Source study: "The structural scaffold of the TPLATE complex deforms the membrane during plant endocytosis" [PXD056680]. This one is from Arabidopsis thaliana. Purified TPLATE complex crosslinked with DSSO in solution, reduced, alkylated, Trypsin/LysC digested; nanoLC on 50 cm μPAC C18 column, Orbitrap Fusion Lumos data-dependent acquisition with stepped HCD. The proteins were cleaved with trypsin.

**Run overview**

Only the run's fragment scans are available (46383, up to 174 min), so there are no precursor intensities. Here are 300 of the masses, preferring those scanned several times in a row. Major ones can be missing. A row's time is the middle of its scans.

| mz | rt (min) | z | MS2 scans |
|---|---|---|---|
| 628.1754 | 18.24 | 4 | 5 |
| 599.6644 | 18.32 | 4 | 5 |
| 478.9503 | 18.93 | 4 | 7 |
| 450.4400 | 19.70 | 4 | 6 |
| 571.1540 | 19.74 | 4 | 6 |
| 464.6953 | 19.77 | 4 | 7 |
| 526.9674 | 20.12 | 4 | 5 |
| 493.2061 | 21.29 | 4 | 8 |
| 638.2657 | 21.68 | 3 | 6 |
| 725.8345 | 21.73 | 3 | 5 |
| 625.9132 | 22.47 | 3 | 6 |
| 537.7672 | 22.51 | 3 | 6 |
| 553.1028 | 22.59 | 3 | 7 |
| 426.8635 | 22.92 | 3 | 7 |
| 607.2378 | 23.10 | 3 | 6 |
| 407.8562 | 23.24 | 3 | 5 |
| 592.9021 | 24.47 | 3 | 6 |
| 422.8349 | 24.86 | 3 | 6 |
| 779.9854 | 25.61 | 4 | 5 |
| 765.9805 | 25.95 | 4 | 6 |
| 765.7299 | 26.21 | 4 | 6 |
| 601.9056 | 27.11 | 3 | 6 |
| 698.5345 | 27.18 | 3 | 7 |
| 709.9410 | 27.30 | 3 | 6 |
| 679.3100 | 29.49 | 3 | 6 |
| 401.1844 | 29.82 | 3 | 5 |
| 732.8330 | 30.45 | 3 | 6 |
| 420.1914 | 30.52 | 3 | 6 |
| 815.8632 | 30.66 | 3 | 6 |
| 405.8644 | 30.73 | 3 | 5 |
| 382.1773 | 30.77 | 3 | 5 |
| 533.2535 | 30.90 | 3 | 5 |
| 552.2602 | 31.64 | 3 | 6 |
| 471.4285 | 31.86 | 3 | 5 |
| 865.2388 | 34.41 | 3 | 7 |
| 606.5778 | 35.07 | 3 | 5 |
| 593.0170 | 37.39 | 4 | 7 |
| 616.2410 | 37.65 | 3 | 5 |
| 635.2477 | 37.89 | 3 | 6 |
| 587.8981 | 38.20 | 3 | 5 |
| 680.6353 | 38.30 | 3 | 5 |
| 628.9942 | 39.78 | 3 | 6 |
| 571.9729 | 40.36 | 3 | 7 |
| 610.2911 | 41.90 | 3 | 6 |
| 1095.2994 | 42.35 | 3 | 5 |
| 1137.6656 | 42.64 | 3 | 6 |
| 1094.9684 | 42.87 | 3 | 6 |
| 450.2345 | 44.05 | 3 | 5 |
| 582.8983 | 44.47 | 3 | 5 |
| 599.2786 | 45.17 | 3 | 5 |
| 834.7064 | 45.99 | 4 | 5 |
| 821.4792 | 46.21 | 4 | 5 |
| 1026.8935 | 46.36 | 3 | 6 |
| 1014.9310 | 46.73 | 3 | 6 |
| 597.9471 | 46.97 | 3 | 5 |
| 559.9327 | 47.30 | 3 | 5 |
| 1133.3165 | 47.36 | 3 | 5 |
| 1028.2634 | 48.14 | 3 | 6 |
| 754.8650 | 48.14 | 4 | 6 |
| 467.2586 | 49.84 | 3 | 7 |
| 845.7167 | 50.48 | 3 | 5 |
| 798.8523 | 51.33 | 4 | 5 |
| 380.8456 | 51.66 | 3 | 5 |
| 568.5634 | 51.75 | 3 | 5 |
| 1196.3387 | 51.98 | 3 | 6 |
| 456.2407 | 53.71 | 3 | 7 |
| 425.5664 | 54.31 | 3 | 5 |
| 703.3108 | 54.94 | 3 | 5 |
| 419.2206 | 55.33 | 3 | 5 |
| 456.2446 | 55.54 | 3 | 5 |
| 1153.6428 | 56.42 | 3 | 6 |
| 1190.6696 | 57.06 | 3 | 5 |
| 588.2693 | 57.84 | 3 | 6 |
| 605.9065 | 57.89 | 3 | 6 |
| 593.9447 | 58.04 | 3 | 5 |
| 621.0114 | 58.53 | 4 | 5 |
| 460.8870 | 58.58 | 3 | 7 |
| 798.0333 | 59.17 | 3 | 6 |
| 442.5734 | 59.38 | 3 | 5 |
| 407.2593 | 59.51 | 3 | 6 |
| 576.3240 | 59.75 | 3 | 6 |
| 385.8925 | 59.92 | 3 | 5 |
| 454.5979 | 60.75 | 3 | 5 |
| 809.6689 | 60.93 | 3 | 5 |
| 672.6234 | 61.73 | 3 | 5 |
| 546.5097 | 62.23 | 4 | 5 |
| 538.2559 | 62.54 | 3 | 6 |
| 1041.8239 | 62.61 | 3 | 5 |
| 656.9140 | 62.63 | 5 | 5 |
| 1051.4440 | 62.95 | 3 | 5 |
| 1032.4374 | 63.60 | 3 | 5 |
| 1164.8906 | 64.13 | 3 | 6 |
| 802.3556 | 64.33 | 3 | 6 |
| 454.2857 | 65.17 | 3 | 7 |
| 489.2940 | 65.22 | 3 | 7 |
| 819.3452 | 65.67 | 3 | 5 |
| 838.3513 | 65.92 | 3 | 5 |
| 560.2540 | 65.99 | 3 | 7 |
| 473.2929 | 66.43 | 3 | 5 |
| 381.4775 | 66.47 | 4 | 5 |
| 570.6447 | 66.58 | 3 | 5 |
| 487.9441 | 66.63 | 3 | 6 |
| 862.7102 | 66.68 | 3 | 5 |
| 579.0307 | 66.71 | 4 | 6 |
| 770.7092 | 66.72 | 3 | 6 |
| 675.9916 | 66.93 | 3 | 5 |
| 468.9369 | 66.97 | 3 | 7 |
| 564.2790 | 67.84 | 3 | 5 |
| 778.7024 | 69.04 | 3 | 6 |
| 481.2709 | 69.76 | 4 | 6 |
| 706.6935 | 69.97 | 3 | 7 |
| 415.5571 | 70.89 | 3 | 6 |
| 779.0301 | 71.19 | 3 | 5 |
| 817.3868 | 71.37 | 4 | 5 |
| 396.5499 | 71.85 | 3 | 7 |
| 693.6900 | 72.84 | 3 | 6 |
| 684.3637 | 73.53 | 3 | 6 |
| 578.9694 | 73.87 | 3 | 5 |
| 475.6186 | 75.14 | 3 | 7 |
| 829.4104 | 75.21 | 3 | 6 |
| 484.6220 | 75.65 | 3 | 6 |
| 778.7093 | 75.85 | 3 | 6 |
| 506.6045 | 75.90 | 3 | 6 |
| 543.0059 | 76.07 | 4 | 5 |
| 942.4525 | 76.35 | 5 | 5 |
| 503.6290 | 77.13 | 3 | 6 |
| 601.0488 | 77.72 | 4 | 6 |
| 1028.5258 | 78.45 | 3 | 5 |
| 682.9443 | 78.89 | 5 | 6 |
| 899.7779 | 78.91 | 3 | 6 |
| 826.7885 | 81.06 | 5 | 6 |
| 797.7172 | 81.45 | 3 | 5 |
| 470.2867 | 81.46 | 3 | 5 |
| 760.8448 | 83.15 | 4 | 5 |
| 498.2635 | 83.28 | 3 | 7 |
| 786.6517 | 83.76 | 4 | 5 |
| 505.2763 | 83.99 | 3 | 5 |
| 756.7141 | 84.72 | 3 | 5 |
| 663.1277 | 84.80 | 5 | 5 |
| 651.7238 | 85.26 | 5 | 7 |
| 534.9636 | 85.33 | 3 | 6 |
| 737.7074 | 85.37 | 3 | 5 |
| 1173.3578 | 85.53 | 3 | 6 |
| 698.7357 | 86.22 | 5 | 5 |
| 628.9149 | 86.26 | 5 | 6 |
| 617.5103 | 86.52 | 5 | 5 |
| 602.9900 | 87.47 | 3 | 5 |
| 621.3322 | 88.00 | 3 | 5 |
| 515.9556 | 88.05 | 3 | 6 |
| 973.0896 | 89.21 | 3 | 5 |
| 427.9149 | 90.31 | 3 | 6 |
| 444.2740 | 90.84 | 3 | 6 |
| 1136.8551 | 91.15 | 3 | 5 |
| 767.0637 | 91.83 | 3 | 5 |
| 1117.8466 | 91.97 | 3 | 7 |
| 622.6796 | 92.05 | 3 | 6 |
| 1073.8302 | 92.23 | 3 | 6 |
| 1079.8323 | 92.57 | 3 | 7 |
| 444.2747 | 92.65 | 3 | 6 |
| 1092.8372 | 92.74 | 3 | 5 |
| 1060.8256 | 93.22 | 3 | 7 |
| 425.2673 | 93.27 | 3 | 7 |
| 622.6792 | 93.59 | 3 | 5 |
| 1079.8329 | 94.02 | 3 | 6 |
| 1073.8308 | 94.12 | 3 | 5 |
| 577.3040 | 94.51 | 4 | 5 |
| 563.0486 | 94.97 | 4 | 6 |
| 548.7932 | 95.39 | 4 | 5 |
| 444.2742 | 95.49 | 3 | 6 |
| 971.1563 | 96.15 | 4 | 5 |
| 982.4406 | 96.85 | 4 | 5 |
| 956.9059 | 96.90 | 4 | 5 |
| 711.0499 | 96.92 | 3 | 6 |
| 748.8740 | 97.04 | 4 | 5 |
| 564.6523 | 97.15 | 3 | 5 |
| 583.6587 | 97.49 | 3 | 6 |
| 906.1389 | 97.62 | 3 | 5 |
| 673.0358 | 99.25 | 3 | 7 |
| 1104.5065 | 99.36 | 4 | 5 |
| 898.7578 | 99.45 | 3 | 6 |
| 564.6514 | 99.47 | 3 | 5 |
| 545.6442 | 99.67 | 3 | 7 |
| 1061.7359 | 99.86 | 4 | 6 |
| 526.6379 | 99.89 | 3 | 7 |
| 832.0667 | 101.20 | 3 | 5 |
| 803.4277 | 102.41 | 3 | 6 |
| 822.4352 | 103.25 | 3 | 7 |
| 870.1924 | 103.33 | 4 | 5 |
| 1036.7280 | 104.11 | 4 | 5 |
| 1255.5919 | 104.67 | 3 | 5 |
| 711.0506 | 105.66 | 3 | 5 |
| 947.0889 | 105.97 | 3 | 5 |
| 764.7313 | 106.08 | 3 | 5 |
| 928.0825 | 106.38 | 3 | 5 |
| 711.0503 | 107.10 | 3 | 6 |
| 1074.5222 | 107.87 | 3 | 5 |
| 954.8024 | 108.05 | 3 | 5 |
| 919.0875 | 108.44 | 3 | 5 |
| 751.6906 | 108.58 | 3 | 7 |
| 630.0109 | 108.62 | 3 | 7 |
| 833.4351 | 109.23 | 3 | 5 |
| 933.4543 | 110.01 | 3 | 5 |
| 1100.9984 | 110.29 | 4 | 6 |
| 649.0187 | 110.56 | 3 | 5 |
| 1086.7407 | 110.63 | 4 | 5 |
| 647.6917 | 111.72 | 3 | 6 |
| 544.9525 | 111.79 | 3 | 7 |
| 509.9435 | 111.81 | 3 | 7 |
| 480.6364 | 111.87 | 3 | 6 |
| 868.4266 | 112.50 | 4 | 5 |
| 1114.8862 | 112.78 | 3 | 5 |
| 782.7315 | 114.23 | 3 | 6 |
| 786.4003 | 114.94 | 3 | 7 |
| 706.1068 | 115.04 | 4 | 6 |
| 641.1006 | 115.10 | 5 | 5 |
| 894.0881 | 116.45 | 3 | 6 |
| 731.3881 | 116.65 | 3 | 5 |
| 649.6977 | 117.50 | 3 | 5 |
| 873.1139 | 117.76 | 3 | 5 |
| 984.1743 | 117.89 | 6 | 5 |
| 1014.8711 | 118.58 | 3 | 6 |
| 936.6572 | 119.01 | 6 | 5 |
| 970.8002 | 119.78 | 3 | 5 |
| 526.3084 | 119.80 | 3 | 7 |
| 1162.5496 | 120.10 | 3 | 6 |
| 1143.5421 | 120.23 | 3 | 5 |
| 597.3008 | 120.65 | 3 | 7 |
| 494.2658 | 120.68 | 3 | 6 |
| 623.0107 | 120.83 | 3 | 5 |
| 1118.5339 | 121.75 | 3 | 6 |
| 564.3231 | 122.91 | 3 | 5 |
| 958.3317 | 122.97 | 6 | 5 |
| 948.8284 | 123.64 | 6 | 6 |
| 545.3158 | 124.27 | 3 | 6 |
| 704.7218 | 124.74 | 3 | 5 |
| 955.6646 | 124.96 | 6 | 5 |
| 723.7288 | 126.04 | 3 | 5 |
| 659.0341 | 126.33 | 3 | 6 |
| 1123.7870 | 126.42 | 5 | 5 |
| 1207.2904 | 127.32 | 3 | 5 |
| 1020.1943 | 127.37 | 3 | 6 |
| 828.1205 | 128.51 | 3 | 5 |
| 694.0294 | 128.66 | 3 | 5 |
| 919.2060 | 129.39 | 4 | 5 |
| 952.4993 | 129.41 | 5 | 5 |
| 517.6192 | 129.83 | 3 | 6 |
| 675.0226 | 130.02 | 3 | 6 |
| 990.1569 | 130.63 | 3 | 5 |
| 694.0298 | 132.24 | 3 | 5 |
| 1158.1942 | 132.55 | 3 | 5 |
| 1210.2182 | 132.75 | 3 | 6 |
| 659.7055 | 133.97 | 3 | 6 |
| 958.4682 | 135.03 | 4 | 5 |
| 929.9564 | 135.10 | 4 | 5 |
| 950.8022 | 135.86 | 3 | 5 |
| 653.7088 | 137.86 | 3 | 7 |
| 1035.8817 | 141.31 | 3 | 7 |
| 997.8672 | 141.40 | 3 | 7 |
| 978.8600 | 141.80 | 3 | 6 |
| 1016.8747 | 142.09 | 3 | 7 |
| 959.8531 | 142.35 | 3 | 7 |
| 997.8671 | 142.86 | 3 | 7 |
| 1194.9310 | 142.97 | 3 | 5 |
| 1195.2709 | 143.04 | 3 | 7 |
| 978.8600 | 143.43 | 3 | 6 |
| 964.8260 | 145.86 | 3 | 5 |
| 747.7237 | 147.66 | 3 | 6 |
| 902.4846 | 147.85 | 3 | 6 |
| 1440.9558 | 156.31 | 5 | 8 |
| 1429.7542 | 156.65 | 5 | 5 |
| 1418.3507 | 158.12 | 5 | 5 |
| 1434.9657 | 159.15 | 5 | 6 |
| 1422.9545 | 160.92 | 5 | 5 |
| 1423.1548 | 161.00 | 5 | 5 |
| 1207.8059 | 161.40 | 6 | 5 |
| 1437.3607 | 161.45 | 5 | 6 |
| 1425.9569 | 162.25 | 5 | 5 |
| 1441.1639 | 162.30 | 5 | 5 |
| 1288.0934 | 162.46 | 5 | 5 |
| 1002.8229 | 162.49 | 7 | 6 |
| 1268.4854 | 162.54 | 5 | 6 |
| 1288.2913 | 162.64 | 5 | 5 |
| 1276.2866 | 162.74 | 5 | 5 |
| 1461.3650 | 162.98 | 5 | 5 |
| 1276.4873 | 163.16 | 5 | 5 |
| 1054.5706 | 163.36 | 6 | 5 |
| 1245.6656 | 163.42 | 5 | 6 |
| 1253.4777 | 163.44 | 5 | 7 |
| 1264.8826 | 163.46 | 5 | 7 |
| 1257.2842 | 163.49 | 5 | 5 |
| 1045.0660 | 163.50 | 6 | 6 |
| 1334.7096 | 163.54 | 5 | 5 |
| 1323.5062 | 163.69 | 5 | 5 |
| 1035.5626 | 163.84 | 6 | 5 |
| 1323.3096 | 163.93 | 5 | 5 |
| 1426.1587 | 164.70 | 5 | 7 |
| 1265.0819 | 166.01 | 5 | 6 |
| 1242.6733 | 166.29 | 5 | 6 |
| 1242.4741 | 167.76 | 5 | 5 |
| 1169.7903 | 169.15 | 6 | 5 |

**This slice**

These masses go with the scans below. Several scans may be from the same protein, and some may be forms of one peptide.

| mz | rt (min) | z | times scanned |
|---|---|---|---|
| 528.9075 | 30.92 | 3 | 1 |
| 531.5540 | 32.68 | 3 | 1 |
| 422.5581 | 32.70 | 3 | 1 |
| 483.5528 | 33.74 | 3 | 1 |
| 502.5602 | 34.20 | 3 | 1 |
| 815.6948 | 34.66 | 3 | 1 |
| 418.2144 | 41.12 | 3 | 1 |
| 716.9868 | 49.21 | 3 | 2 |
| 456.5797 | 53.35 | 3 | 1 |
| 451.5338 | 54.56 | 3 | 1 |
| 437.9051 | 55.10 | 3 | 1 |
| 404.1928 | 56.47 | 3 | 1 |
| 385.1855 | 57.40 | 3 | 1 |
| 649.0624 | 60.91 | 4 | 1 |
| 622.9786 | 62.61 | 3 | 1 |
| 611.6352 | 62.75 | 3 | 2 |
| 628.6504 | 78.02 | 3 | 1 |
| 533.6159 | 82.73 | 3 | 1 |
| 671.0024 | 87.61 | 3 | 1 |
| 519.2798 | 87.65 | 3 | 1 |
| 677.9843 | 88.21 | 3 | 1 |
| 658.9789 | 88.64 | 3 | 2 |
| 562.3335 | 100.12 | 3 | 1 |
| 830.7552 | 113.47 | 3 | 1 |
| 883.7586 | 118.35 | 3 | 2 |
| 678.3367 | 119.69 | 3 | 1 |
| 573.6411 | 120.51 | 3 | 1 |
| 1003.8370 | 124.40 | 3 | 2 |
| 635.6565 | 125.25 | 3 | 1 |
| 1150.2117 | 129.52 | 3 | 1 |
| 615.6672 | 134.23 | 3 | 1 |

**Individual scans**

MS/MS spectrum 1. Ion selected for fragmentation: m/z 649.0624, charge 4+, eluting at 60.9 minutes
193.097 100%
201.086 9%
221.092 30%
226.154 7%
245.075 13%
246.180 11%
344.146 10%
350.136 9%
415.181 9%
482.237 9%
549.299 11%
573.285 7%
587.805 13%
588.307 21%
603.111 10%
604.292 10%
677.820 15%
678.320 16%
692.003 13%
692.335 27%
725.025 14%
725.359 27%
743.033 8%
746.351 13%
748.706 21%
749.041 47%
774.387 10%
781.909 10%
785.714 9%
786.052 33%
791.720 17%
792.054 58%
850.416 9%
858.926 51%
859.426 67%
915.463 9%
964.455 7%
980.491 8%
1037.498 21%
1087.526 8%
Fragment ions: 193.097 [a2], 201.086 [internal EA], 221.092 [b2], 226.154 [internal PK], 245.075 [internal DE], 246.180 [y2], 344.146 [internal VDE], 350.136 [b3], 415.181 [internal EAVD], 677.820 [y11^2], 678.320 [y11^2 13C], 692.003 [y17^3], 692.335 [y17^3 13C], 725.025 [y18^3], 725.359 [y18^3 13C], 746.351 [y12^2], 748.706 [y19^3], 749.041 [y19^3 13C], 791.720 [y20^3], 850.416 [y14-NH3^2], 858.926 [y14^2], 859.426 [y14^2 13C], 915.463 [y15^2], 1037.498 [y17^2]
Top hit: GYEAVDEIPKHPQNHSTWEEVK
Estimated probability: 0.90
Source protein: Protein RRC1 (RRC1, Q9C5J3)

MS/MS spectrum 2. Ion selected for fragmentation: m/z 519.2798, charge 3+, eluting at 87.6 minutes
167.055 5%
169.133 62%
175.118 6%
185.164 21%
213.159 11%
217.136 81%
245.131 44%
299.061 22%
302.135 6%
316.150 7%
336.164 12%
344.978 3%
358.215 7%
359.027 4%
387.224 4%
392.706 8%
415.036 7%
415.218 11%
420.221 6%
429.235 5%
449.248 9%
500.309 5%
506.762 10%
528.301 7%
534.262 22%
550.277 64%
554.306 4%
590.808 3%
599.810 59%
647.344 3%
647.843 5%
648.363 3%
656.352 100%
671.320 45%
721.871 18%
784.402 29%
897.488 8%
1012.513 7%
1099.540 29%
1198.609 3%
Fragment ions: 175.118 [y1], 185.164 [internal LV-CO], 213.159 [internal LV], 217.136 [a2], 245.131 [b2], 302.135 [internal VSD], 316.150 [internal SDI], 336.164 [y6^2], 358.215 [b3], 392.706 [y7^2], 415.218 [internal LVSD], 420.221 [y4], 429.235 [internal SDIL], 449.248 [y8^2], 506.762 [y9^2], 534.262 [y5], 550.277 [y10^2], 590.808 [y11-H2O^2], 599.810 [y11^2], 647.344 [y12-H2O^2], 647.843 [y12-NH3^2], 656.352 [y12^2], 671.320 [y6], 721.871 [y13^2], 784.402 [y7], 897.488 [y8], 1012.513 [y9], 1099.540 [y10], 1198.609 [y11]
Top hit: LMLVSDILHNSSAR
Estimated probability: 0.80
Lower-ranked matches: LMLVSDIIHNSSAR, probability 0.20
I/L variants: identical fragment masses.
Source protein: Protein RRC1 (RRC1, Q9C5J3) (or a close relative)

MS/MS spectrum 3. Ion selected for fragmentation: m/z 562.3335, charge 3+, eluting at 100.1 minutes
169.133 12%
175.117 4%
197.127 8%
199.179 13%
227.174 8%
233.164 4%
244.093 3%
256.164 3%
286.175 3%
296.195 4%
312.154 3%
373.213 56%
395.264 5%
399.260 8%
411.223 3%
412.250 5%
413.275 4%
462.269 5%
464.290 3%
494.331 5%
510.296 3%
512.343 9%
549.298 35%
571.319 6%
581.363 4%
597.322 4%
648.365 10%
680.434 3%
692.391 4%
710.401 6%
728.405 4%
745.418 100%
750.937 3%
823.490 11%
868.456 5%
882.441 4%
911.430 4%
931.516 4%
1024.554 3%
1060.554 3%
Fragment ions: 169.133 [internal VP-CO], 175.117 [y1], 197.127 [internal VP], 199.179 [a2], 227.174 [b2], 286.175 [internal SVV], 296.195 [b3-H2O], 373.213 [y7^2], 395.264 [b4-H2O], 399.260 [internal LSVV], 413.275 [b4], 462.269 [y4], 494.331 [b5-H2O], 512.343 [b5], 549.298 [y5], 648.365 [y6], 745.418 [y7], 823.490 [b8-H2O], 931.516 [y9], 1060.554 [y10]
Top hit: ILSVVLESVPVSSSIR
Estimated probability: 0.99
Source protein: Transcription regulator (NOT1, F4HVV6)

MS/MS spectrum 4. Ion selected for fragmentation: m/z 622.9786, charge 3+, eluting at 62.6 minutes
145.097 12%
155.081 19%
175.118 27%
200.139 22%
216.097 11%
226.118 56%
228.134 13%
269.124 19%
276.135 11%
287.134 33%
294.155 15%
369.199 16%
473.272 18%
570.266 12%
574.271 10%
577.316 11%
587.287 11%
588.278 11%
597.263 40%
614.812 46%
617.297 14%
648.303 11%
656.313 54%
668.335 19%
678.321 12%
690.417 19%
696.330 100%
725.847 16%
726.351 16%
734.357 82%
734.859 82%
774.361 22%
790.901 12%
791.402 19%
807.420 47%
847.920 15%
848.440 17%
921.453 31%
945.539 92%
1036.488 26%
Fragment ions: 145.097 [a2], 155.081 [b2-H2O], 175.118 [y1], 269.124 [b3-H2O], 287.134 [b3], 369.199 [y2], 617.297 [parent-NH3^3], 656.313 [y10^2], 725.847 [y12-NH3^2], 726.351 [y12-NH3^2 13C], 734.357 [y12^2], 734.859 [y12^2 13C], 790.901 [y13^2], 791.402 [y13^2 13C], 807.420 [y6], 847.920 [y14^2], 1036.488 [y8]
Top hit: ATNIGVFQDNPNNLH(+57.02)R
Estimated probability: 0.90
Source protein: E3 ubiquitin-protein ligase KEG (KEG, Q9FY48)

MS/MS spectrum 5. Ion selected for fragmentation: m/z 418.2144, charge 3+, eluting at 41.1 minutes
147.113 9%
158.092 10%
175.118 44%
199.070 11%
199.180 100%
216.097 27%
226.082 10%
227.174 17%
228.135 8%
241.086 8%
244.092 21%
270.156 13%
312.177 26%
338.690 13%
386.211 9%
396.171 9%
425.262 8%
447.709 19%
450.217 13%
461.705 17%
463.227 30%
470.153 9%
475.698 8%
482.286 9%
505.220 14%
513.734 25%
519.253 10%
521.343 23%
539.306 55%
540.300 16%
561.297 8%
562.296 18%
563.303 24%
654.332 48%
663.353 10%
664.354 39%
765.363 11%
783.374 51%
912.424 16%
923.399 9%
Fragment ions: 158.092 [y1-NH3], 175.118 [y1], 199.180 [a2], 216.097 [internal NE-CO], 226.082 [internal NE-H2O], 227.174 [b2], 228.135 [internal IN], 244.092 [internal NE], 270.156 [y5^2], 312.177 [y2], 425.262 [y3], 447.709 [y8-H2O^2], 482.286 [y4], 505.220 [y9-NH3^2], 513.734 [y9^2], 539.306 [y5], 654.332 [y6], 765.363 [y7-H2O], 783.374 [y7], 912.424 [y8]
Top hit: LINEEDGGIHR
Estimated probability: 0.99
Source protein: CLIP-associated protein (CLASP, Q8RWY6)

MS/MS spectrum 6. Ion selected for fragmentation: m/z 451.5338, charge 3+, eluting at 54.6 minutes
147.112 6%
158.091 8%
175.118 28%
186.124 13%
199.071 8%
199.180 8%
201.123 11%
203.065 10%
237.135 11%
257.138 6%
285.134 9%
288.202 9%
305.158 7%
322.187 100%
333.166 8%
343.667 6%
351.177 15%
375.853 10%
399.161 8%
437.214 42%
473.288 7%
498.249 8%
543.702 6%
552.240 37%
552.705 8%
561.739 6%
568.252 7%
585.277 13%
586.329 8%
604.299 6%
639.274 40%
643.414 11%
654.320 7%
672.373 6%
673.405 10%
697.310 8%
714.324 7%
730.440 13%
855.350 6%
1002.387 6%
Fragment ions: 158.091 [y1-NH3], 175.118 [y1], 186.124 [a2], 203.065 [internal SD], 237.135 [internal VH], 257.138 [internal HF-CO], 285.134 [internal HF], 305.158 [y2-NH3], 322.187 [y2], 333.166 [b3-H2O], 351.177 [b3], 437.214 [y3], 498.249 [b4], 552.240 [y4], 568.252 [b5-NH3], 585.277 [b5], 639.274 [y5], 714.324 [b6], 855.350 [y7]
Top hit: NVHFSESDDFR
Estimated probability: 0.99
Source protein: Transcription regulator (NOT1, F4HVV6)

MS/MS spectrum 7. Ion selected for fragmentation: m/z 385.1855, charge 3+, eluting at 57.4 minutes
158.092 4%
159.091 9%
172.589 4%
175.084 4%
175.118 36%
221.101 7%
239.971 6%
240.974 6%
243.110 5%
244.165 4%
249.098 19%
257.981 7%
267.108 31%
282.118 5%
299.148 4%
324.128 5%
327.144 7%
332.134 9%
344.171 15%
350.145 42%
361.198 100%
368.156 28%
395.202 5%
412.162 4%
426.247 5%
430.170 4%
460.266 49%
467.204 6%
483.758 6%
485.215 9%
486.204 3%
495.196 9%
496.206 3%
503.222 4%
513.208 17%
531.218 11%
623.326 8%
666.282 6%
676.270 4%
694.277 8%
Fragment ions: 158.092 [y1-NH3], 159.091 [immonium W], 172.589 [y2-NH3^2], 175.118 [y1], 249.098 [b2-H2O], 267.108 [b2], 344.171 [y2-NH3], 350.145 [b3-H2O], 361.198 [y2], 368.156 [b3], 460.266 [y3], 503.222 [a4], 513.208 [b4-H2O], 531.218 [b4], 623.326 [y4], 666.282 [a5], 676.270 [b5-H2O], 694.277 [b5]
Top hit: EHTYYVWR
Estimated probability: 0.99
Source protein: Protein RRC1 (RRC1, Q9C5J3) (or a close relative)

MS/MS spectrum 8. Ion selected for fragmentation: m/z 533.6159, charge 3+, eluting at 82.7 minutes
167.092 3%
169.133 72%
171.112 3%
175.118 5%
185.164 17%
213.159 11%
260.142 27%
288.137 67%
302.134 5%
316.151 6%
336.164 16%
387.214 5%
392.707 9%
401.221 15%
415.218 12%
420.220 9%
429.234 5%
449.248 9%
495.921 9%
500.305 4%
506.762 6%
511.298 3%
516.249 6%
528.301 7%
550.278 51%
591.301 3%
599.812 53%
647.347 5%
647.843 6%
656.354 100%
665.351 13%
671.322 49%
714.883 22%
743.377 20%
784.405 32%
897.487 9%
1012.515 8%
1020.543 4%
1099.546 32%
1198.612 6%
Fragment ions: 175.118 [y1], 185.164 [internal LV-CO], 213.159 [internal LV], 260.142 [a2], 288.137 [b2], 302.134 [internal VSD], 316.151 [internal SDI], 336.164 [y6^2], 392.707 [y7^2], 401.221 [b3], 415.218 [internal LVSD], 420.220 [y4], 429.234 [internal SDIL], 449.248 [y8^2], 506.762 [y9^2], 516.249 [y5-H2O], 550.278 [y10^2], 591.301 [y11-NH3^2], 599.812 [y11^2], 647.347 [y12-H2O^2], 647.843 [y12-NH3^2], 656.354 [y12^2], 671.322 [y6], 784.405 [y7], 897.487 [y8], 1012.515 [y9], 1099.546 [y10], 1198.612 [y11]
Top hit: (+43.01)-LMLVSDILHNSSAR
Estimated probability: 0.70
Lower-ranked matches: (+43.01)-LMLVSDIIHNSSAR, probability 0.10
I/L variants: identical fragment masses.
Source protein: Protein RRC1 (RRC1, Q9C5J3) (or a close relative), if the peptide is right

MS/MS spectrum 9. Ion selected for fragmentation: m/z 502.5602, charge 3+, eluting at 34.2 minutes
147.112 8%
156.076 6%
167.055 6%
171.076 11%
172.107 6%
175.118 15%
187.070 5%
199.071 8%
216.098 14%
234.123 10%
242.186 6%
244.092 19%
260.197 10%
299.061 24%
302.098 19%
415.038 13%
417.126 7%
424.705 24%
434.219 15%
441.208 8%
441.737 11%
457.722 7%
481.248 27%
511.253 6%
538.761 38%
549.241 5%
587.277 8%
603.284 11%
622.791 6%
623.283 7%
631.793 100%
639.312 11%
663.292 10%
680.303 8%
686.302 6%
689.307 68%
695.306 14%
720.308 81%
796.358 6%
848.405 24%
Fragment ions: 175.118 [y1], 187.070 [internal GE], 216.098 [a2], 242.186 [internal LK], 244.092 [b2], 302.098 [internal DGE], 417.126 [internal DGED], 424.705 [y7^2], 434.219 [y3], 481.248 [y8^2], 538.761 [y9^2], 549.241 [y4], 603.284 [y10^2], 622.791 [y11-H2O^2], 623.283 [y11-NH3^2], 631.793 [y11^2], 663.292 [y5], 680.303 [y12-H2O^2], 689.307 [y12^2], 720.308 [y6], 848.405 [y7]
Top hit: (+57.02)-ADGEDLKGNDC(+57.02)VR
Estimated probability: 0.80
Source protein: Protein RRC1 (RRC1, Q9C5J3), if the peptide is right

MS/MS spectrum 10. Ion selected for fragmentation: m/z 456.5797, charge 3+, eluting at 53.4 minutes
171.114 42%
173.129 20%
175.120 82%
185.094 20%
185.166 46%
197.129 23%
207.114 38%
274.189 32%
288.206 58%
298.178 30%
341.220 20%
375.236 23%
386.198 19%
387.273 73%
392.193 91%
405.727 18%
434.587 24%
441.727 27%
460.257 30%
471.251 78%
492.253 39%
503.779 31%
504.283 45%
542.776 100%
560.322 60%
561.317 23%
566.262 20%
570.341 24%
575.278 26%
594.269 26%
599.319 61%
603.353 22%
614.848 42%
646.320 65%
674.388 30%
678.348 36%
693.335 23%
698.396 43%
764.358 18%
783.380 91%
Fragment ions: 171.114 [b2], 175.120 [y1], 274.189 [y2], 392.193 [y7^2], 441.727 [y8^2], 460.257 [y4], 492.253 [y9^2], 542.776 [y10^2], 575.278 [y5], 599.319 [y11^2], 646.320 [y6], 783.380 [y7]
Top hit: GIITTVHADGEVR
Estimated probability: 0.99
Source protein: E3 ubiquitin-protein ligase KEG (KEG, Q9FY48)

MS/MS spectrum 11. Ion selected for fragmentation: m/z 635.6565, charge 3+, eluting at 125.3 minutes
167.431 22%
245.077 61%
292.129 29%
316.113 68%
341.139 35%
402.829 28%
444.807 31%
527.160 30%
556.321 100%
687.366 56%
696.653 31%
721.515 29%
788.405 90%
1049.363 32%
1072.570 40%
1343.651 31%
Fragment ions: 245.077 [b2], 292.129 [internal SGF], 316.113 [b3], 556.321 [y6], 687.366 [y7], 788.405 [y8], 1072.570 [y11]
Top hit: DEALSGFLGNLTMGGLGPR
Estimated probability: 0.90
Source protein: CCR4-NOT transcription complex subunit 11 (AN1_LOCUS22628, A0A654G253)

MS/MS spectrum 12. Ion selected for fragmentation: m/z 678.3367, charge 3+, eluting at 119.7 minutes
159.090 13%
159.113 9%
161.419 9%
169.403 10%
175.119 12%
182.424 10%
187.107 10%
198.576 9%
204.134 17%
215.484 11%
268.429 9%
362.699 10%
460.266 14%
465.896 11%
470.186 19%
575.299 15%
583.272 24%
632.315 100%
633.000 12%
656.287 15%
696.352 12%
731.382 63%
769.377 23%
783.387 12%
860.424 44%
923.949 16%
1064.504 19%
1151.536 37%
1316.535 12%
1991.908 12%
Fragment ions: 159.090 [immonium W], 159.113 [a2], 175.119 [y1], 187.107 [b2], 460.266 [y3], 470.186 [internal PGDAE], 575.299 [y4], 583.272 [internal PGDAEL], 632.315 [y5], 656.287 [b7], 731.382 [y6], 769.377 [b8], 860.424 [y7], 923.949 [y17^2], 1064.504 [y9], 1151.536 [y10]
Top hit: VSPGDAELLSGFEVGDWVR
Estimated probability: 0.99
Source protein: E3 ubiquitin-protein ligase KEG (KEG, Q9FY48)

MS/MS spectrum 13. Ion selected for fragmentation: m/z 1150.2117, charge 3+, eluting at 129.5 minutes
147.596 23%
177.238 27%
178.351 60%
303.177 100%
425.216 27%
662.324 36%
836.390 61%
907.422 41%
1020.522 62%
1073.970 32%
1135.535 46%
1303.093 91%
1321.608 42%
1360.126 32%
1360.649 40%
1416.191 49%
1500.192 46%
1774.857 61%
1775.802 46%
Fragment ions: 303.177 [y2], 662.324 [y5], 836.390 [y7], 907.422 [y8], 1020.522 [y9], 1135.535 [y10], 1303.093 [y22^2], 1321.608 [y11], 1416.191 [y24^2], 1774.857 [y15]
Top hit: LSSGGSELLC(+57.02)EGLFSHPNEIWDLASSPFDQR
Estimated probability: 0.90
Source protein: WD repeat-containing protein DWA2 (DWA2, Q6NPN9)

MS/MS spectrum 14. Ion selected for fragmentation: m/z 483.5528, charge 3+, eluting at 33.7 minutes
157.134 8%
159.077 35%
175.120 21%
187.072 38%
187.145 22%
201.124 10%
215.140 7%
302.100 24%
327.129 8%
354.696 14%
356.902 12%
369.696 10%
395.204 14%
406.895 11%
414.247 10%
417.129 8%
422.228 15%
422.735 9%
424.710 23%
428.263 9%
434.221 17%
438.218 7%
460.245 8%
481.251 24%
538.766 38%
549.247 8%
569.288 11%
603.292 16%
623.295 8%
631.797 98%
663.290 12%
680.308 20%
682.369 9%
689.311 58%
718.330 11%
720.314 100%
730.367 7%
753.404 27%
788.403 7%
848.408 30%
Fragment ions: 159.077 [a2], 175.120 [y1], 187.072 [b2], 302.100 [internal DGE], 417.129 [internal DGED], 424.710 [y7^2], 434.221 [y3], 481.251 [y8^2], 538.766 [y9^2], 549.247 [y4], 603.292 [y10^2], 631.797 [y11^2], 663.290 [y5], 680.308 [y12-H2O^2], 689.311 [y12^2], 720.314 [y6], 848.408 [y7]
Top hit: ADGEDLKGNDC(+57.02)VR
Estimated probability: 0.99
Source protein: Protein RRC1 (RRC1, Q9C5J3)

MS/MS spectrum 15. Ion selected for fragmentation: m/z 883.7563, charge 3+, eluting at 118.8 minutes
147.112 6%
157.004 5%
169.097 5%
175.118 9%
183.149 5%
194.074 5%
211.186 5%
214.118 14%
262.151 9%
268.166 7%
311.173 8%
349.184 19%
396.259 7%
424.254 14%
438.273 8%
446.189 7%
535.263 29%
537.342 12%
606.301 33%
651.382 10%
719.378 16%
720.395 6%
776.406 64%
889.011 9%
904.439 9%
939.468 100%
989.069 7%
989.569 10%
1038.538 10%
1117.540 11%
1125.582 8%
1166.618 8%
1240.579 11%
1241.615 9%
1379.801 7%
Fragment ions: 175.118 [y1], 214.118 [b2], 262.151 [y2], 311.173 [b3], 349.184 [y3], 396.259 [a4], 424.254 [b4], 438.273 [internal NPLL], 535.263 [y4], 537.342 [b5], 606.301 [y5], 651.382 [b6], 719.378 [y6], 720.395 [b7-H2O], 776.406 [y7], 939.468 [y8], 1038.538 [y9], 1117.540 [b10], 1125.582 [y10], 1240.579 [y11]
Top hit: VNPLLNSYTDYEDSVYGLAWSSR
Estimated probability: 0.99
Source protein: WD repeat-containing protein DWA2 (DWA2, Q6NPN9)

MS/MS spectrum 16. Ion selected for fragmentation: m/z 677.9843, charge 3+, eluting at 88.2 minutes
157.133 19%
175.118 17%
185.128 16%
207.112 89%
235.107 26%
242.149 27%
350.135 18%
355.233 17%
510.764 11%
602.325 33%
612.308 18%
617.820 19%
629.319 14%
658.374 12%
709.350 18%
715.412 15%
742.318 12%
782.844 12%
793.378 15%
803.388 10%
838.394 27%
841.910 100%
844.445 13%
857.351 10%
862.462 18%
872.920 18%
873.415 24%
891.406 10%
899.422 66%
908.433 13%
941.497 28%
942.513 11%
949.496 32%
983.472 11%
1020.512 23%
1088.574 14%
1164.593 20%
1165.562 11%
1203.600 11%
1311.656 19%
Fragment ions: 175.118 [y1], 207.112 [a2], 235.107 [b2], 242.149 [internal LQ], 350.135 [b3], 602.325 [y5], 715.412 [y6], 742.318 [internal PSTH(+57.02)DF], 793.378 [y13^2], 841.910 [y14^2], 844.445 [y7], 899.422 [y15^2], 941.497 [y8], 1088.574 [y9], 1203.600 [y10]
Top hit: SFDPSTH(+57.02)DFPELGELQR
Estimated probability: 0.70
Source protein: CCR4-NOT transcription complex subunit 11 (AN1_LOCUS22628, A0A654G253), if the peptide is right

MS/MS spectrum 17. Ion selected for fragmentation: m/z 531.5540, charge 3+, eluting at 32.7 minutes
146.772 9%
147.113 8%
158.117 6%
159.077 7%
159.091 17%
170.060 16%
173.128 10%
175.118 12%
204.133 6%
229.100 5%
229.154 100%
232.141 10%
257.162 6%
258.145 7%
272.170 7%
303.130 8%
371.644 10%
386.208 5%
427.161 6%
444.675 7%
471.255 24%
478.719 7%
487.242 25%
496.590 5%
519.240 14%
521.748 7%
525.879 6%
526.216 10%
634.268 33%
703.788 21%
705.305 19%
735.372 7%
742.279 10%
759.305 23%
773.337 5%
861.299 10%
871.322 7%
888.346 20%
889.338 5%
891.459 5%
Fragment ions: 147.113 [y1], 159.091 [immonium W], 257.162 [y2-H2O], 258.145 [y2-NH3], 371.644 [b6-NH3^2], 386.208 [y3-H2O], 444.675 [b7^2], 519.240 [y4], 525.879 [parent-NH3^3], 526.216 [parent-NH3^3 13C], 634.268 [y5], 703.788 [y12^2], 705.305 [y6], 742.279 [b6-NH3], 759.305 [b6], 871.322 [b7-NH3], 888.346 [b7]
Top hit: WARDDDEADDEQK
Estimated probability: 0.99
Source protein: Protein RRC1 (RRC1, Q9C5J3)

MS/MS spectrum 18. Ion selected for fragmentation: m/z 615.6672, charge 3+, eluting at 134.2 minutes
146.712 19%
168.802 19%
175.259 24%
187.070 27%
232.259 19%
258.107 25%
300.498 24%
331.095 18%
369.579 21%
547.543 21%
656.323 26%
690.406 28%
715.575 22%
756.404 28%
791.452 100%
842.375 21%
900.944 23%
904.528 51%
Fragment ions: 187.070 [b2], 258.107 [b3], 690.406 [y6], 791.452 [y7], 842.375 [b9], 904.528 [y8]
Top hit: ADAAGEVVEVLTESLTLK
Estimated probability: 0.90
Source protein: Protein RRC1 (RRC1, Q9C5J3)

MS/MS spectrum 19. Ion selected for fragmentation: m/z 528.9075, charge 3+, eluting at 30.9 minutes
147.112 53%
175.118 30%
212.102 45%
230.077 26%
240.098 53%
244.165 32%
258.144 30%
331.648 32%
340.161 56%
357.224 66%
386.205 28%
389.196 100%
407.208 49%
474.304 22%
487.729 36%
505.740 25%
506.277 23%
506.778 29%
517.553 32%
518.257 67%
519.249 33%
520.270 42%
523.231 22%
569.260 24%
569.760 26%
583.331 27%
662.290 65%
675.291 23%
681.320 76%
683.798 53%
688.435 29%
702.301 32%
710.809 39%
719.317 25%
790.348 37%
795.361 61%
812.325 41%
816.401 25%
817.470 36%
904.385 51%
Fragment ions: 147.112 [y1], 258.144 [y2-NH3], 331.648 [b5^2], 386.205 [y3-H2O], 518.257 [y4], 523.231 [parent-NH3^3], 662.290 [b5], 681.320 [y5], 719.317 [y11^2], 790.348 [b6], 795.361 [y6], 904.385 [b7]
Top hit: FDRENQNYNEQK
Estimated probability: 0.99
Source protein: hypothetical protein (AT9943_LOCUS18664, A0A7G2F6T4)

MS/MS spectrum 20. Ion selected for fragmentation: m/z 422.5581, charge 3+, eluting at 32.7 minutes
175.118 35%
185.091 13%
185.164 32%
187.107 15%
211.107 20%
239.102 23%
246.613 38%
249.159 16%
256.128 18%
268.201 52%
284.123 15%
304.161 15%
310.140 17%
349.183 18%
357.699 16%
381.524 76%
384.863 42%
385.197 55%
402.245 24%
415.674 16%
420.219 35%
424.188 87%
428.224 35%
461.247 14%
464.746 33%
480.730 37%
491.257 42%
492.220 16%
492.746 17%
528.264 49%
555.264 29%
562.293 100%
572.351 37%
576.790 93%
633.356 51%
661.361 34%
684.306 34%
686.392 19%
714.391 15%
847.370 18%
Fragment ions: 175.118 [y1], 384.863 [y10^3], 385.197 [y10^3 13C], 428.224 [y7^2], 461.247 [y4], 492.220 [internal PAEH(+57.02)], 492.746 [y8^2], 528.264 [y9^2], 562.293 [y5], 576.790 [y10^2], 661.361 [y6]
Top hit: IPAEH(+57.02)VTATNR
Estimated probability: 0.90
Source protein: hypothetical protein (AT9943_LOCUS18664, A0A7G2F6T4)

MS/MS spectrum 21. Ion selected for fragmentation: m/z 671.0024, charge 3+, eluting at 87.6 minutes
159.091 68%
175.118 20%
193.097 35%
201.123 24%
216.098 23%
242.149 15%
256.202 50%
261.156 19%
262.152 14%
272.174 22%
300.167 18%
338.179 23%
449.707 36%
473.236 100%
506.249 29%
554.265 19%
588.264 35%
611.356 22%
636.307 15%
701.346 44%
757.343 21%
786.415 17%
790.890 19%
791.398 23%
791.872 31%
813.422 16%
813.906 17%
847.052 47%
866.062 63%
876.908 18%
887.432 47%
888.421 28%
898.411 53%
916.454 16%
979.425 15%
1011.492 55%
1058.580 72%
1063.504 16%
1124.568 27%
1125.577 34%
Fragment ions: 159.091 [immonium W], 216.098 [internal QS], 261.156 [y2], 449.707 [b7^2], 473.236 [y4], 506.249 [b8^2], 588.264 [y5], 701.346 [y6], 887.432 [y7], 898.411 [b7], 1011.492 [b8], 1124.568 [b9], 1125.577 [b9 13C]
Top hit: YPVH(+57.02)QSELLWIDPDNK
Estimated probability: 0.50
Lower-ranked matches: (+57.02)-YPVHQSELLWIDPDNK, probability 0.15
Same sequence; the site is what is uncertain.
Source protein: CCR4-NOT transcription complex subunit 11 (AN1_LOCUS22628, A0A654G253), if the peptide is right

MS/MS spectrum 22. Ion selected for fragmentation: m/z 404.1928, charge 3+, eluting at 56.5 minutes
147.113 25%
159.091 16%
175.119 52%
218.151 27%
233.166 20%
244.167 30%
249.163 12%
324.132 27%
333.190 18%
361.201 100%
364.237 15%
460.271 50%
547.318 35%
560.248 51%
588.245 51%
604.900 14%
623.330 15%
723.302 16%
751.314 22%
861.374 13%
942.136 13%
Fragment ions: 159.091 [immonium W], 175.119 [y1], 324.132 [b2], 361.201 [y2], 460.271 [y3], 560.248 [a4], 588.245 [b4], 623.330 [y4], 751.314 [b5]
Top hit: EH(+57.02)TYYVWR
Estimated probability: 0.40
Lower-ranked matches: (+57.02)-EHTYYVWR, probability 0.25; E(+57.02)HTYYVWR, probability 0.10
Same sequence; the site is what is uncertain.
Source protein: Protein RRC1 (RRC1, Q9C5J3) (or a close relative), if the peptide is right

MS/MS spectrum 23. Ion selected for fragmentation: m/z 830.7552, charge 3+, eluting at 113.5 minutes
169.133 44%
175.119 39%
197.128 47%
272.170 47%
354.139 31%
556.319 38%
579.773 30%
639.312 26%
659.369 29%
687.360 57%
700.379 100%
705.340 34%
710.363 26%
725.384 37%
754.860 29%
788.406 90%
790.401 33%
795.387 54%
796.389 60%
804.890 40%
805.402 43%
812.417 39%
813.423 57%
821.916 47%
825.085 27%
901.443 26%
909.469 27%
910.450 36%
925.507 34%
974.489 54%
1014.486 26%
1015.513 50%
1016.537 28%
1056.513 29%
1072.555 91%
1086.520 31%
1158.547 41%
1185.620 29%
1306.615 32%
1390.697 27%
Compared with scan 11, this peptide measures about 585.30 Da heavier. The peaks in common include that scan's y6, y7, y8 and y11.
Fragment ions: 175.119 [y1], 272.170 [y2], 556.319 [y6], 579.773 [b12^2], 687.360 [y7], 788.406 [y8], 795.387 [b16^2], 825.085 [parent-NH3^3], 1014.486 [b10], 1072.555 [y11], 1158.547 [b12]
Top hit: IGSGDRDEALSGFLGNLTMGGLGPR
Estimated probability: 0.90
Source protein: CCR4-NOT transcription complex subunit 11 (AN1_LOCUS22628, A0A654G253)

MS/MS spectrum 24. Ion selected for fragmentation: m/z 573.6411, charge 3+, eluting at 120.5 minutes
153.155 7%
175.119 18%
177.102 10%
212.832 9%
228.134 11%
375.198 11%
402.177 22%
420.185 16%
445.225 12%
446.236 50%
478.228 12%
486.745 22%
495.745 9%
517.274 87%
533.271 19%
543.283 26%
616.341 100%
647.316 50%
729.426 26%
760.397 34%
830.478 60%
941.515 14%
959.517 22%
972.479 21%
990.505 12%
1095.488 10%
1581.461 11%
Fragment ions: 175.119 [y1], 177.102 [a1], 228.134 [internal LN], 375.198 [y3], 402.177 [b4-H2O], 420.185 [b4], 446.236 [y4], 517.274 [y5], 533.271 [b5], 616.341 [y6], 647.316 [b6], 729.426 [y7], 760.397 [b7], 830.478 [y8], 941.515 [y9-H2O], 959.517 [y9], 972.479 [b9-H2O], 990.505 [b9]
Top hit: (+57.02)-FGSALNIETLVAAAER
Estimated probability: 0.70
Source protein: Transcription regulator (NOT1, F4HVV6), if the peptide is right

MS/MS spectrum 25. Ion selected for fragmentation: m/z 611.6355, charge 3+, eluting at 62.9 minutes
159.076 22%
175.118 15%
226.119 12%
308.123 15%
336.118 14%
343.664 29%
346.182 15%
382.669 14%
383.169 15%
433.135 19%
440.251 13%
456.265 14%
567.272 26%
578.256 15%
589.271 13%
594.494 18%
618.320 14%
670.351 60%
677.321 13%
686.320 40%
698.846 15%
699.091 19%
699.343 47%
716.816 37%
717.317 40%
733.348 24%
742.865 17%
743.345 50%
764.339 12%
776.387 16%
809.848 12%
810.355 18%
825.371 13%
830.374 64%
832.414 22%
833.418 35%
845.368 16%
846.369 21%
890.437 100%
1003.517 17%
Fragment ions: 175.118 [y1], 336.118 [internal DYG], 343.664 [y6^2], 346.182 [y3], 589.271 [y5], 670.351 [b5], 686.320 [y6], 743.345 [y7], 830.374 [y8], 833.418 [b6], 890.437 [b7], 1003.517 [b8]
Top hit: (+57.02)-RLEVDYGLSGPNEGNR
Estimated probability: 0.40
Lower-ranked matches: RLE(+57.02)VDYGLSGPNEGNR, probability 0.25
Same sequence; the site is what is uncertain.
Source protein: Protein RRC1 (RRC1, Q9C5J3), if the peptide is right

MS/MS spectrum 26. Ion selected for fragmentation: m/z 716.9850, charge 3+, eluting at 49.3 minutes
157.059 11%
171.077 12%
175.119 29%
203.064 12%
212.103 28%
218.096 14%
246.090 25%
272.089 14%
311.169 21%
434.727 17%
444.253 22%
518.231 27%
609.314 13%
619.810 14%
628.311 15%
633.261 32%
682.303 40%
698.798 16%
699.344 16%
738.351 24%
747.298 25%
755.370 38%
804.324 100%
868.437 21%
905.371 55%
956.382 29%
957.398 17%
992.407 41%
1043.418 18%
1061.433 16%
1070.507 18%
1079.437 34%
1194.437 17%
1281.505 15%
Fragment ions: 175.119 [y1], 212.103 [b2], 311.169 [b3], 518.231 [y4], 633.261 [y5], 738.351 [b8-NH3], 747.298 [y6], 755.370 [b8], 804.324 [y7], 868.437 [b9], 905.371 [y8], 992.407 [y9], 1061.433 [y10-H2O], 1070.507 [b11], 1079.437 [y10], 1281.505 [y12]
Top hit: NPVTNTAGLSDSSTGNDNNDR
Estimated probability: 0.99
Source protein: Transcription regulator (NOT1, F4HVV6)

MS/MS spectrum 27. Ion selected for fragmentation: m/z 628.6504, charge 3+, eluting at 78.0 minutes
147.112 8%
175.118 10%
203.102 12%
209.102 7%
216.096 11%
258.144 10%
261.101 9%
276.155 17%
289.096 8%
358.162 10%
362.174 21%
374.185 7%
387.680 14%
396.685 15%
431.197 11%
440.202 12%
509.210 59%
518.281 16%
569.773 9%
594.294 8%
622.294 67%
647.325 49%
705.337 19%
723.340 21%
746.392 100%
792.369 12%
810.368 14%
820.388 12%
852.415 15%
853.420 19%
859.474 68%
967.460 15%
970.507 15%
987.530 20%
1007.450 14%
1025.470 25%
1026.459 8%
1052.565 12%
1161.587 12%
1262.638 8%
Fragment ions: 147.112 [y1], 209.102 [b2], 216.096 [internal SQ], 258.144 [y2-H2O], 276.155 [y2], 358.162 [internal VEE], 362.174 [b7^2], 396.685 [b8-H2O^2], 440.202 [b9-H2O^2], 509.210 [b5], 518.281 [y4], 569.773 [b11^2], 594.294 [a6], 622.294 [b6], 647.325 [y5], 705.337 [b7-H2O], 723.340 [b7], 746.392 [y6], 792.369 [b8-H2O], 810.368 [b8], 859.474 [y7], 970.507 [y8-NH3], 987.530 [y8], 1007.450 [b10-H2O], 1025.470 [b10], 1161.587 [y10], 1262.638 [y11]
Top hit: AHDNAITSSQLVEEIEK
Estimated probability: 0.99
Source protein: Transcription regulator (NOT1, F4HVV6)

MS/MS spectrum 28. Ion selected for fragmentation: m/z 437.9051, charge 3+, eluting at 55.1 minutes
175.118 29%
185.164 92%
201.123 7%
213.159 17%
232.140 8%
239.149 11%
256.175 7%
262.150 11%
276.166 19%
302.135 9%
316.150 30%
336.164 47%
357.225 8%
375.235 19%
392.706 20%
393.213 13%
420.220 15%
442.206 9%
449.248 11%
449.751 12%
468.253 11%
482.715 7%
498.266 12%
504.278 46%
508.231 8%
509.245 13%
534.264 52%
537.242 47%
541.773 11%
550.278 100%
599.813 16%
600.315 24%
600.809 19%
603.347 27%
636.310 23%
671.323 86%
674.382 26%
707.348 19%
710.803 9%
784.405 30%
Fragment ions: 175.118 [y1], 185.164 [a2], 213.159 [b2], 302.135 [internal VSD], 316.150 [internal SDI], 336.164 [y6^2], 392.706 [y7^2], 420.220 [y4], 449.248 [y8^2], 449.751 [y8^2 13C], 534.264 [y5], 550.278 [y10^2], 599.813 [y11^2], 671.323 [y6], 784.405 [y7]
Top hit: LVSDILHNSSAR
Estimated probability: 0.90
Lower-ranked matches: LVSDIIHNSSAR, probability 0.10
I/L variants: identical fragment masses.
Source protein: Protein RRC1 (RRC1, Q9C5J3) (or a close relative)

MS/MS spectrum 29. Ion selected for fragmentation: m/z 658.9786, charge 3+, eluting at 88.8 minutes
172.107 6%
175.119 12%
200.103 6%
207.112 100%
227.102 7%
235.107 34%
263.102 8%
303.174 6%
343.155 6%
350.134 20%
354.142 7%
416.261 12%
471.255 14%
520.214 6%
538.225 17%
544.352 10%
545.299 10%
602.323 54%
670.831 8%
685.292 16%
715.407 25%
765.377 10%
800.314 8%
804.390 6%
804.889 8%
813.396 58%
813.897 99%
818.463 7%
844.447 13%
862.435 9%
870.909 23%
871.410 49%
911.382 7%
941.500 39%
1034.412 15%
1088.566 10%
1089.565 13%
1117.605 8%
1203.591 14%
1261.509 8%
Fragment ions: 175.119 [y1], 207.112 [a2], 227.102 [internal PE], 235.107 [b2], 263.102 [internal FD], 303.174 [y2], 350.134 [b3], 354.142 [internal THD], 416.261 [y3], 471.255 [y8^2], 538.225 [internal PSTHD], 545.299 [y4], 602.323 [y5], 670.831 [y11^2], 685.292 [internal PSTHDF], 715.407 [y6], 804.390 [y14-H2O^2], 804.889 [y14-NH3^2], 813.396 [y14^2], 813.897 [y14^2 13C], 844.447 [y7], 870.909 [y15^2], 871.410 [y15^2 13C], 941.500 [y8], 1034.412 [b9], 1088.566 [y9], 1089.565 [y9 13C], 1203.591 [y10]
Top hit: SFDPSTHDFPELGELQR
Estimated probability: 0.99
Source protein: CCR4-NOT transcription complex subunit 11 (AN1_LOCUS22628, A0A654G253)

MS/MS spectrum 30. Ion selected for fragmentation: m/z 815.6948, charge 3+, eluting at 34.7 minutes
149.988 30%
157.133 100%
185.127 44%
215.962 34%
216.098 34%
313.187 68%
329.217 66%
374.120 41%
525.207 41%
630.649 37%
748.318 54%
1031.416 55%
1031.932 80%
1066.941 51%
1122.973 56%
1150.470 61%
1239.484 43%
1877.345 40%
Fragment ions: 157.133 [a2], 185.127 [b2], 216.098 [internal SQ], 313.187 [b3], 1031.416 [y18^2], 1066.941 [y19^2], 1150.470 [y10]
Top hit: AIQASQQQSSHEAMETDNNNNK
Estimated probability: 0.60
Source protein: hypothetical protein (AT9943_LOCUS18664, A0A7G2F6T4), if the peptide is right

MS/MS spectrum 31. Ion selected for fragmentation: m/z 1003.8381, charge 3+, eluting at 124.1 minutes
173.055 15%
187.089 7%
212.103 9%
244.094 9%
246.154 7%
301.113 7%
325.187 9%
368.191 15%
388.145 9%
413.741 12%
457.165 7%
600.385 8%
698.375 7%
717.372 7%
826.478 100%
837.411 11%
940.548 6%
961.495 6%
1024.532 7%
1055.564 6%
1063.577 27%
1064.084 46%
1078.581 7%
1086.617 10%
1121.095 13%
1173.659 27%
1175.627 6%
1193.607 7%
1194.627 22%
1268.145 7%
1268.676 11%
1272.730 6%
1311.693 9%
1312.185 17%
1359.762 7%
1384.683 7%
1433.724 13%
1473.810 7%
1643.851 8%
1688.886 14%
Fragment ions: 173.055 [b2], 212.103 [internal PN], 244.094 [b3], 301.113 [b4], 325.187 [internal PNI], 388.145 [b5], 413.741 [y7^2], 457.165 [b6-H2O], 600.385 [y5], 826.478 [y7], 1063.577 [y19^2], 1064.084 [y19^2 13C], 1086.617 [y9], 1121.095 [y20^2], 1173.659 [y10], 1194.627 [y21^2], 1268.145 [y22^2], 1272.730 [y11], 1311.693 [y23^2], 1312.185 [y23^2 13C], 1359.762 [y12], 1473.810 [y13], 1688.886 [y15]
Top hit: DGAGSSFFDPNILSQNSVSFIPESLRPK
Estimated probability: 0.99
Source protein: Transcription regulator (NOT1, F4HVV6)

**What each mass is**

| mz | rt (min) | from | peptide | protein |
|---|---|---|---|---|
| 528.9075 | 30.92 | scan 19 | FDRENQNYNEQK | hypothetical protein (A0A7G2F6T4) |
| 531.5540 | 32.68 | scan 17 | WARDDDEADDEQK | RRC1 |
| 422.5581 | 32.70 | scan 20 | IPAEH(+57.02)VTATNR | hypothetical protein (A0A7G2F6T4) |
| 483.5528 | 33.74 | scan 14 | ADGEDLKGNDC(+57.02)VR | RRC1 |
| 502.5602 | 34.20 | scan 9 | (+57.02)-ADGEDLKGNDC(+57.02)VR (uncertain) | RRC1, if the peptide is right |
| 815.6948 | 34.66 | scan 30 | AIQASQQQSSHEAMETDNNNNK (uncertain) | hypothetical protein (A0A7G2F6T4), if the peptide is right |
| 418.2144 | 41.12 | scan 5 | LINEEDGGIHR | CLASP |
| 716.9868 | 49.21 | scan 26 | NPVTNTAGLSDSSTGNDNNDR | NOT1 |
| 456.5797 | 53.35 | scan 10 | GIITTVHADGEVR | KEG |
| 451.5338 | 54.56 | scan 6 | NVHFSESDDFR | NOT1 |
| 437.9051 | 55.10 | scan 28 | LVSDILHNSSAR | RRC1 (or a close relative) |
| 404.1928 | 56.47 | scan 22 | EH(+57.02)TYYVWR (only a guess) | RRC1 (or a close relative), if the peptide is right |
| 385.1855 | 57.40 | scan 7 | EHTYYVWR | RRC1 (or a close relative) |
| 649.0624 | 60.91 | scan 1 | GYEAVDEIPKHPQNHSTWEEVK | RRC1 |
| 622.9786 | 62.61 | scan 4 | ATNIGVFQDNPNNLH(+57.02)R | KEG |
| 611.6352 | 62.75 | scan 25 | (+57.02)-RLEVDYGLSGPNEGNR (only a guess) | RRC1, if the peptide is right |
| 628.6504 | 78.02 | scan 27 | AHDNAITSSQLVEEIEK | NOT1 |
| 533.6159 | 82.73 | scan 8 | (+43.01)-LMLVSDILHNSSAR (uncertain) | RRC1 (or a close relative), if the peptide is right |
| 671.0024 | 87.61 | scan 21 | YPVH(+57.02)QSELLWIDPDNK (only a guess) | CCR4-NOT transcription complex subunit 11 (A0A654G253), if the peptide is right |
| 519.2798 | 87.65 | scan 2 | LMLVSDILHNSSAR (I or L uncertain) | RRC1 (or a close relative) |
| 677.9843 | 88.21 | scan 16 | SFDPSTH(+57.02)DFPELGELQR (uncertain) | CCR4-NOT transcription complex subunit 11 (A0A654G253), if the peptide is right |
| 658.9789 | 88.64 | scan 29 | SFDPSTHDFPELGELQR | CCR4-NOT transcription complex subunit 11 (A0A654G253) |
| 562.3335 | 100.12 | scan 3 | ILSVVLESVPVSSSIR | NOT1 |
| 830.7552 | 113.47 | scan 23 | IGSGDRDEALSGFLGNLTMGGLGPR | CCR4-NOT transcription complex subunit 11 (A0A654G253) |
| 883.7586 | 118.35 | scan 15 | VNPLLNSYTDYEDSVYGLAWSSR | DWA2 |
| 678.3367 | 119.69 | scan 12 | VSPGDAELLSGFEVGDWVR | KEG |
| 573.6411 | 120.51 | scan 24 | (+57.02)-FGSALNIETLVAAAER (uncertain) | NOT1, if the peptide is right |
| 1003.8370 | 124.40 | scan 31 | DGAGSSFFDPNILSQNSVSFIPESLRPK | NOT1 |
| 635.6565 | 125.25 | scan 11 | DEALSGFLGNLTMGGLGPR | CCR4-NOT transcription complex subunit 11 (A0A654G253) |
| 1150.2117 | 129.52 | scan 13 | LSSGGSELLC(+57.02)EGLFSHPNEIWDLASSPFDQR | DWA2 |
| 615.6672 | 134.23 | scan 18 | ADAAGEVVEVLTESLTLK | RRC1 |

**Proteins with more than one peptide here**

- Scans 1, 2, 7, 14, 17, 18 and 28: 7 peptides of Protein RRC1 (RRC1, Q9C5J3). These scans cover residues 368-375, 470-487, 498-511, 672-693, 743-755 and 772-784 of its 946 residues. 3 of the peptides could also come from a close relative. Scans 8, 9, 22 and 25 may belong here too.
- Scans 3, 6, 26, 27 and 31: 5 peptides of Transcription regulator (NOT1, F4HVV6). These scans cover residues 585-600, 638-648, 675-691, 1484-1511 and 1854-1874 of its 2431 residues. Scan 24 may belong here too.
- Scans 4, 10 and 12: 3 peptides of E3 ubiquitin-protein ligase KEG (KEG, Q9FY48). These scans cover residues 459-474, 1231-1249 and 1334-1346 of its 1625 residues.
- Scans 11, 23 and 29: 3 peptides of CCR4-NOT transcription complex subunit 11 (AN1_LOCUS22628, A0A654G253). These scans cover residues 137-153 and 203-227 of its 445 residues. Scans 16 and 21 may belong here too.
- Scans 13 and 15: 2 peptides of WD repeat-containing protein DWA2 (DWA2, Q6NPN9). These scans cover residues 49-79 and 302-324 of its 350 residues.
- Scans 19 and 20: 2 peptides of hypothetical protein (AT9943_LOCUS18664, A0A7G2F6T4). These scans cover residues 258-269 and 606-616 of its 966 residues. Scan 30 may belong here too.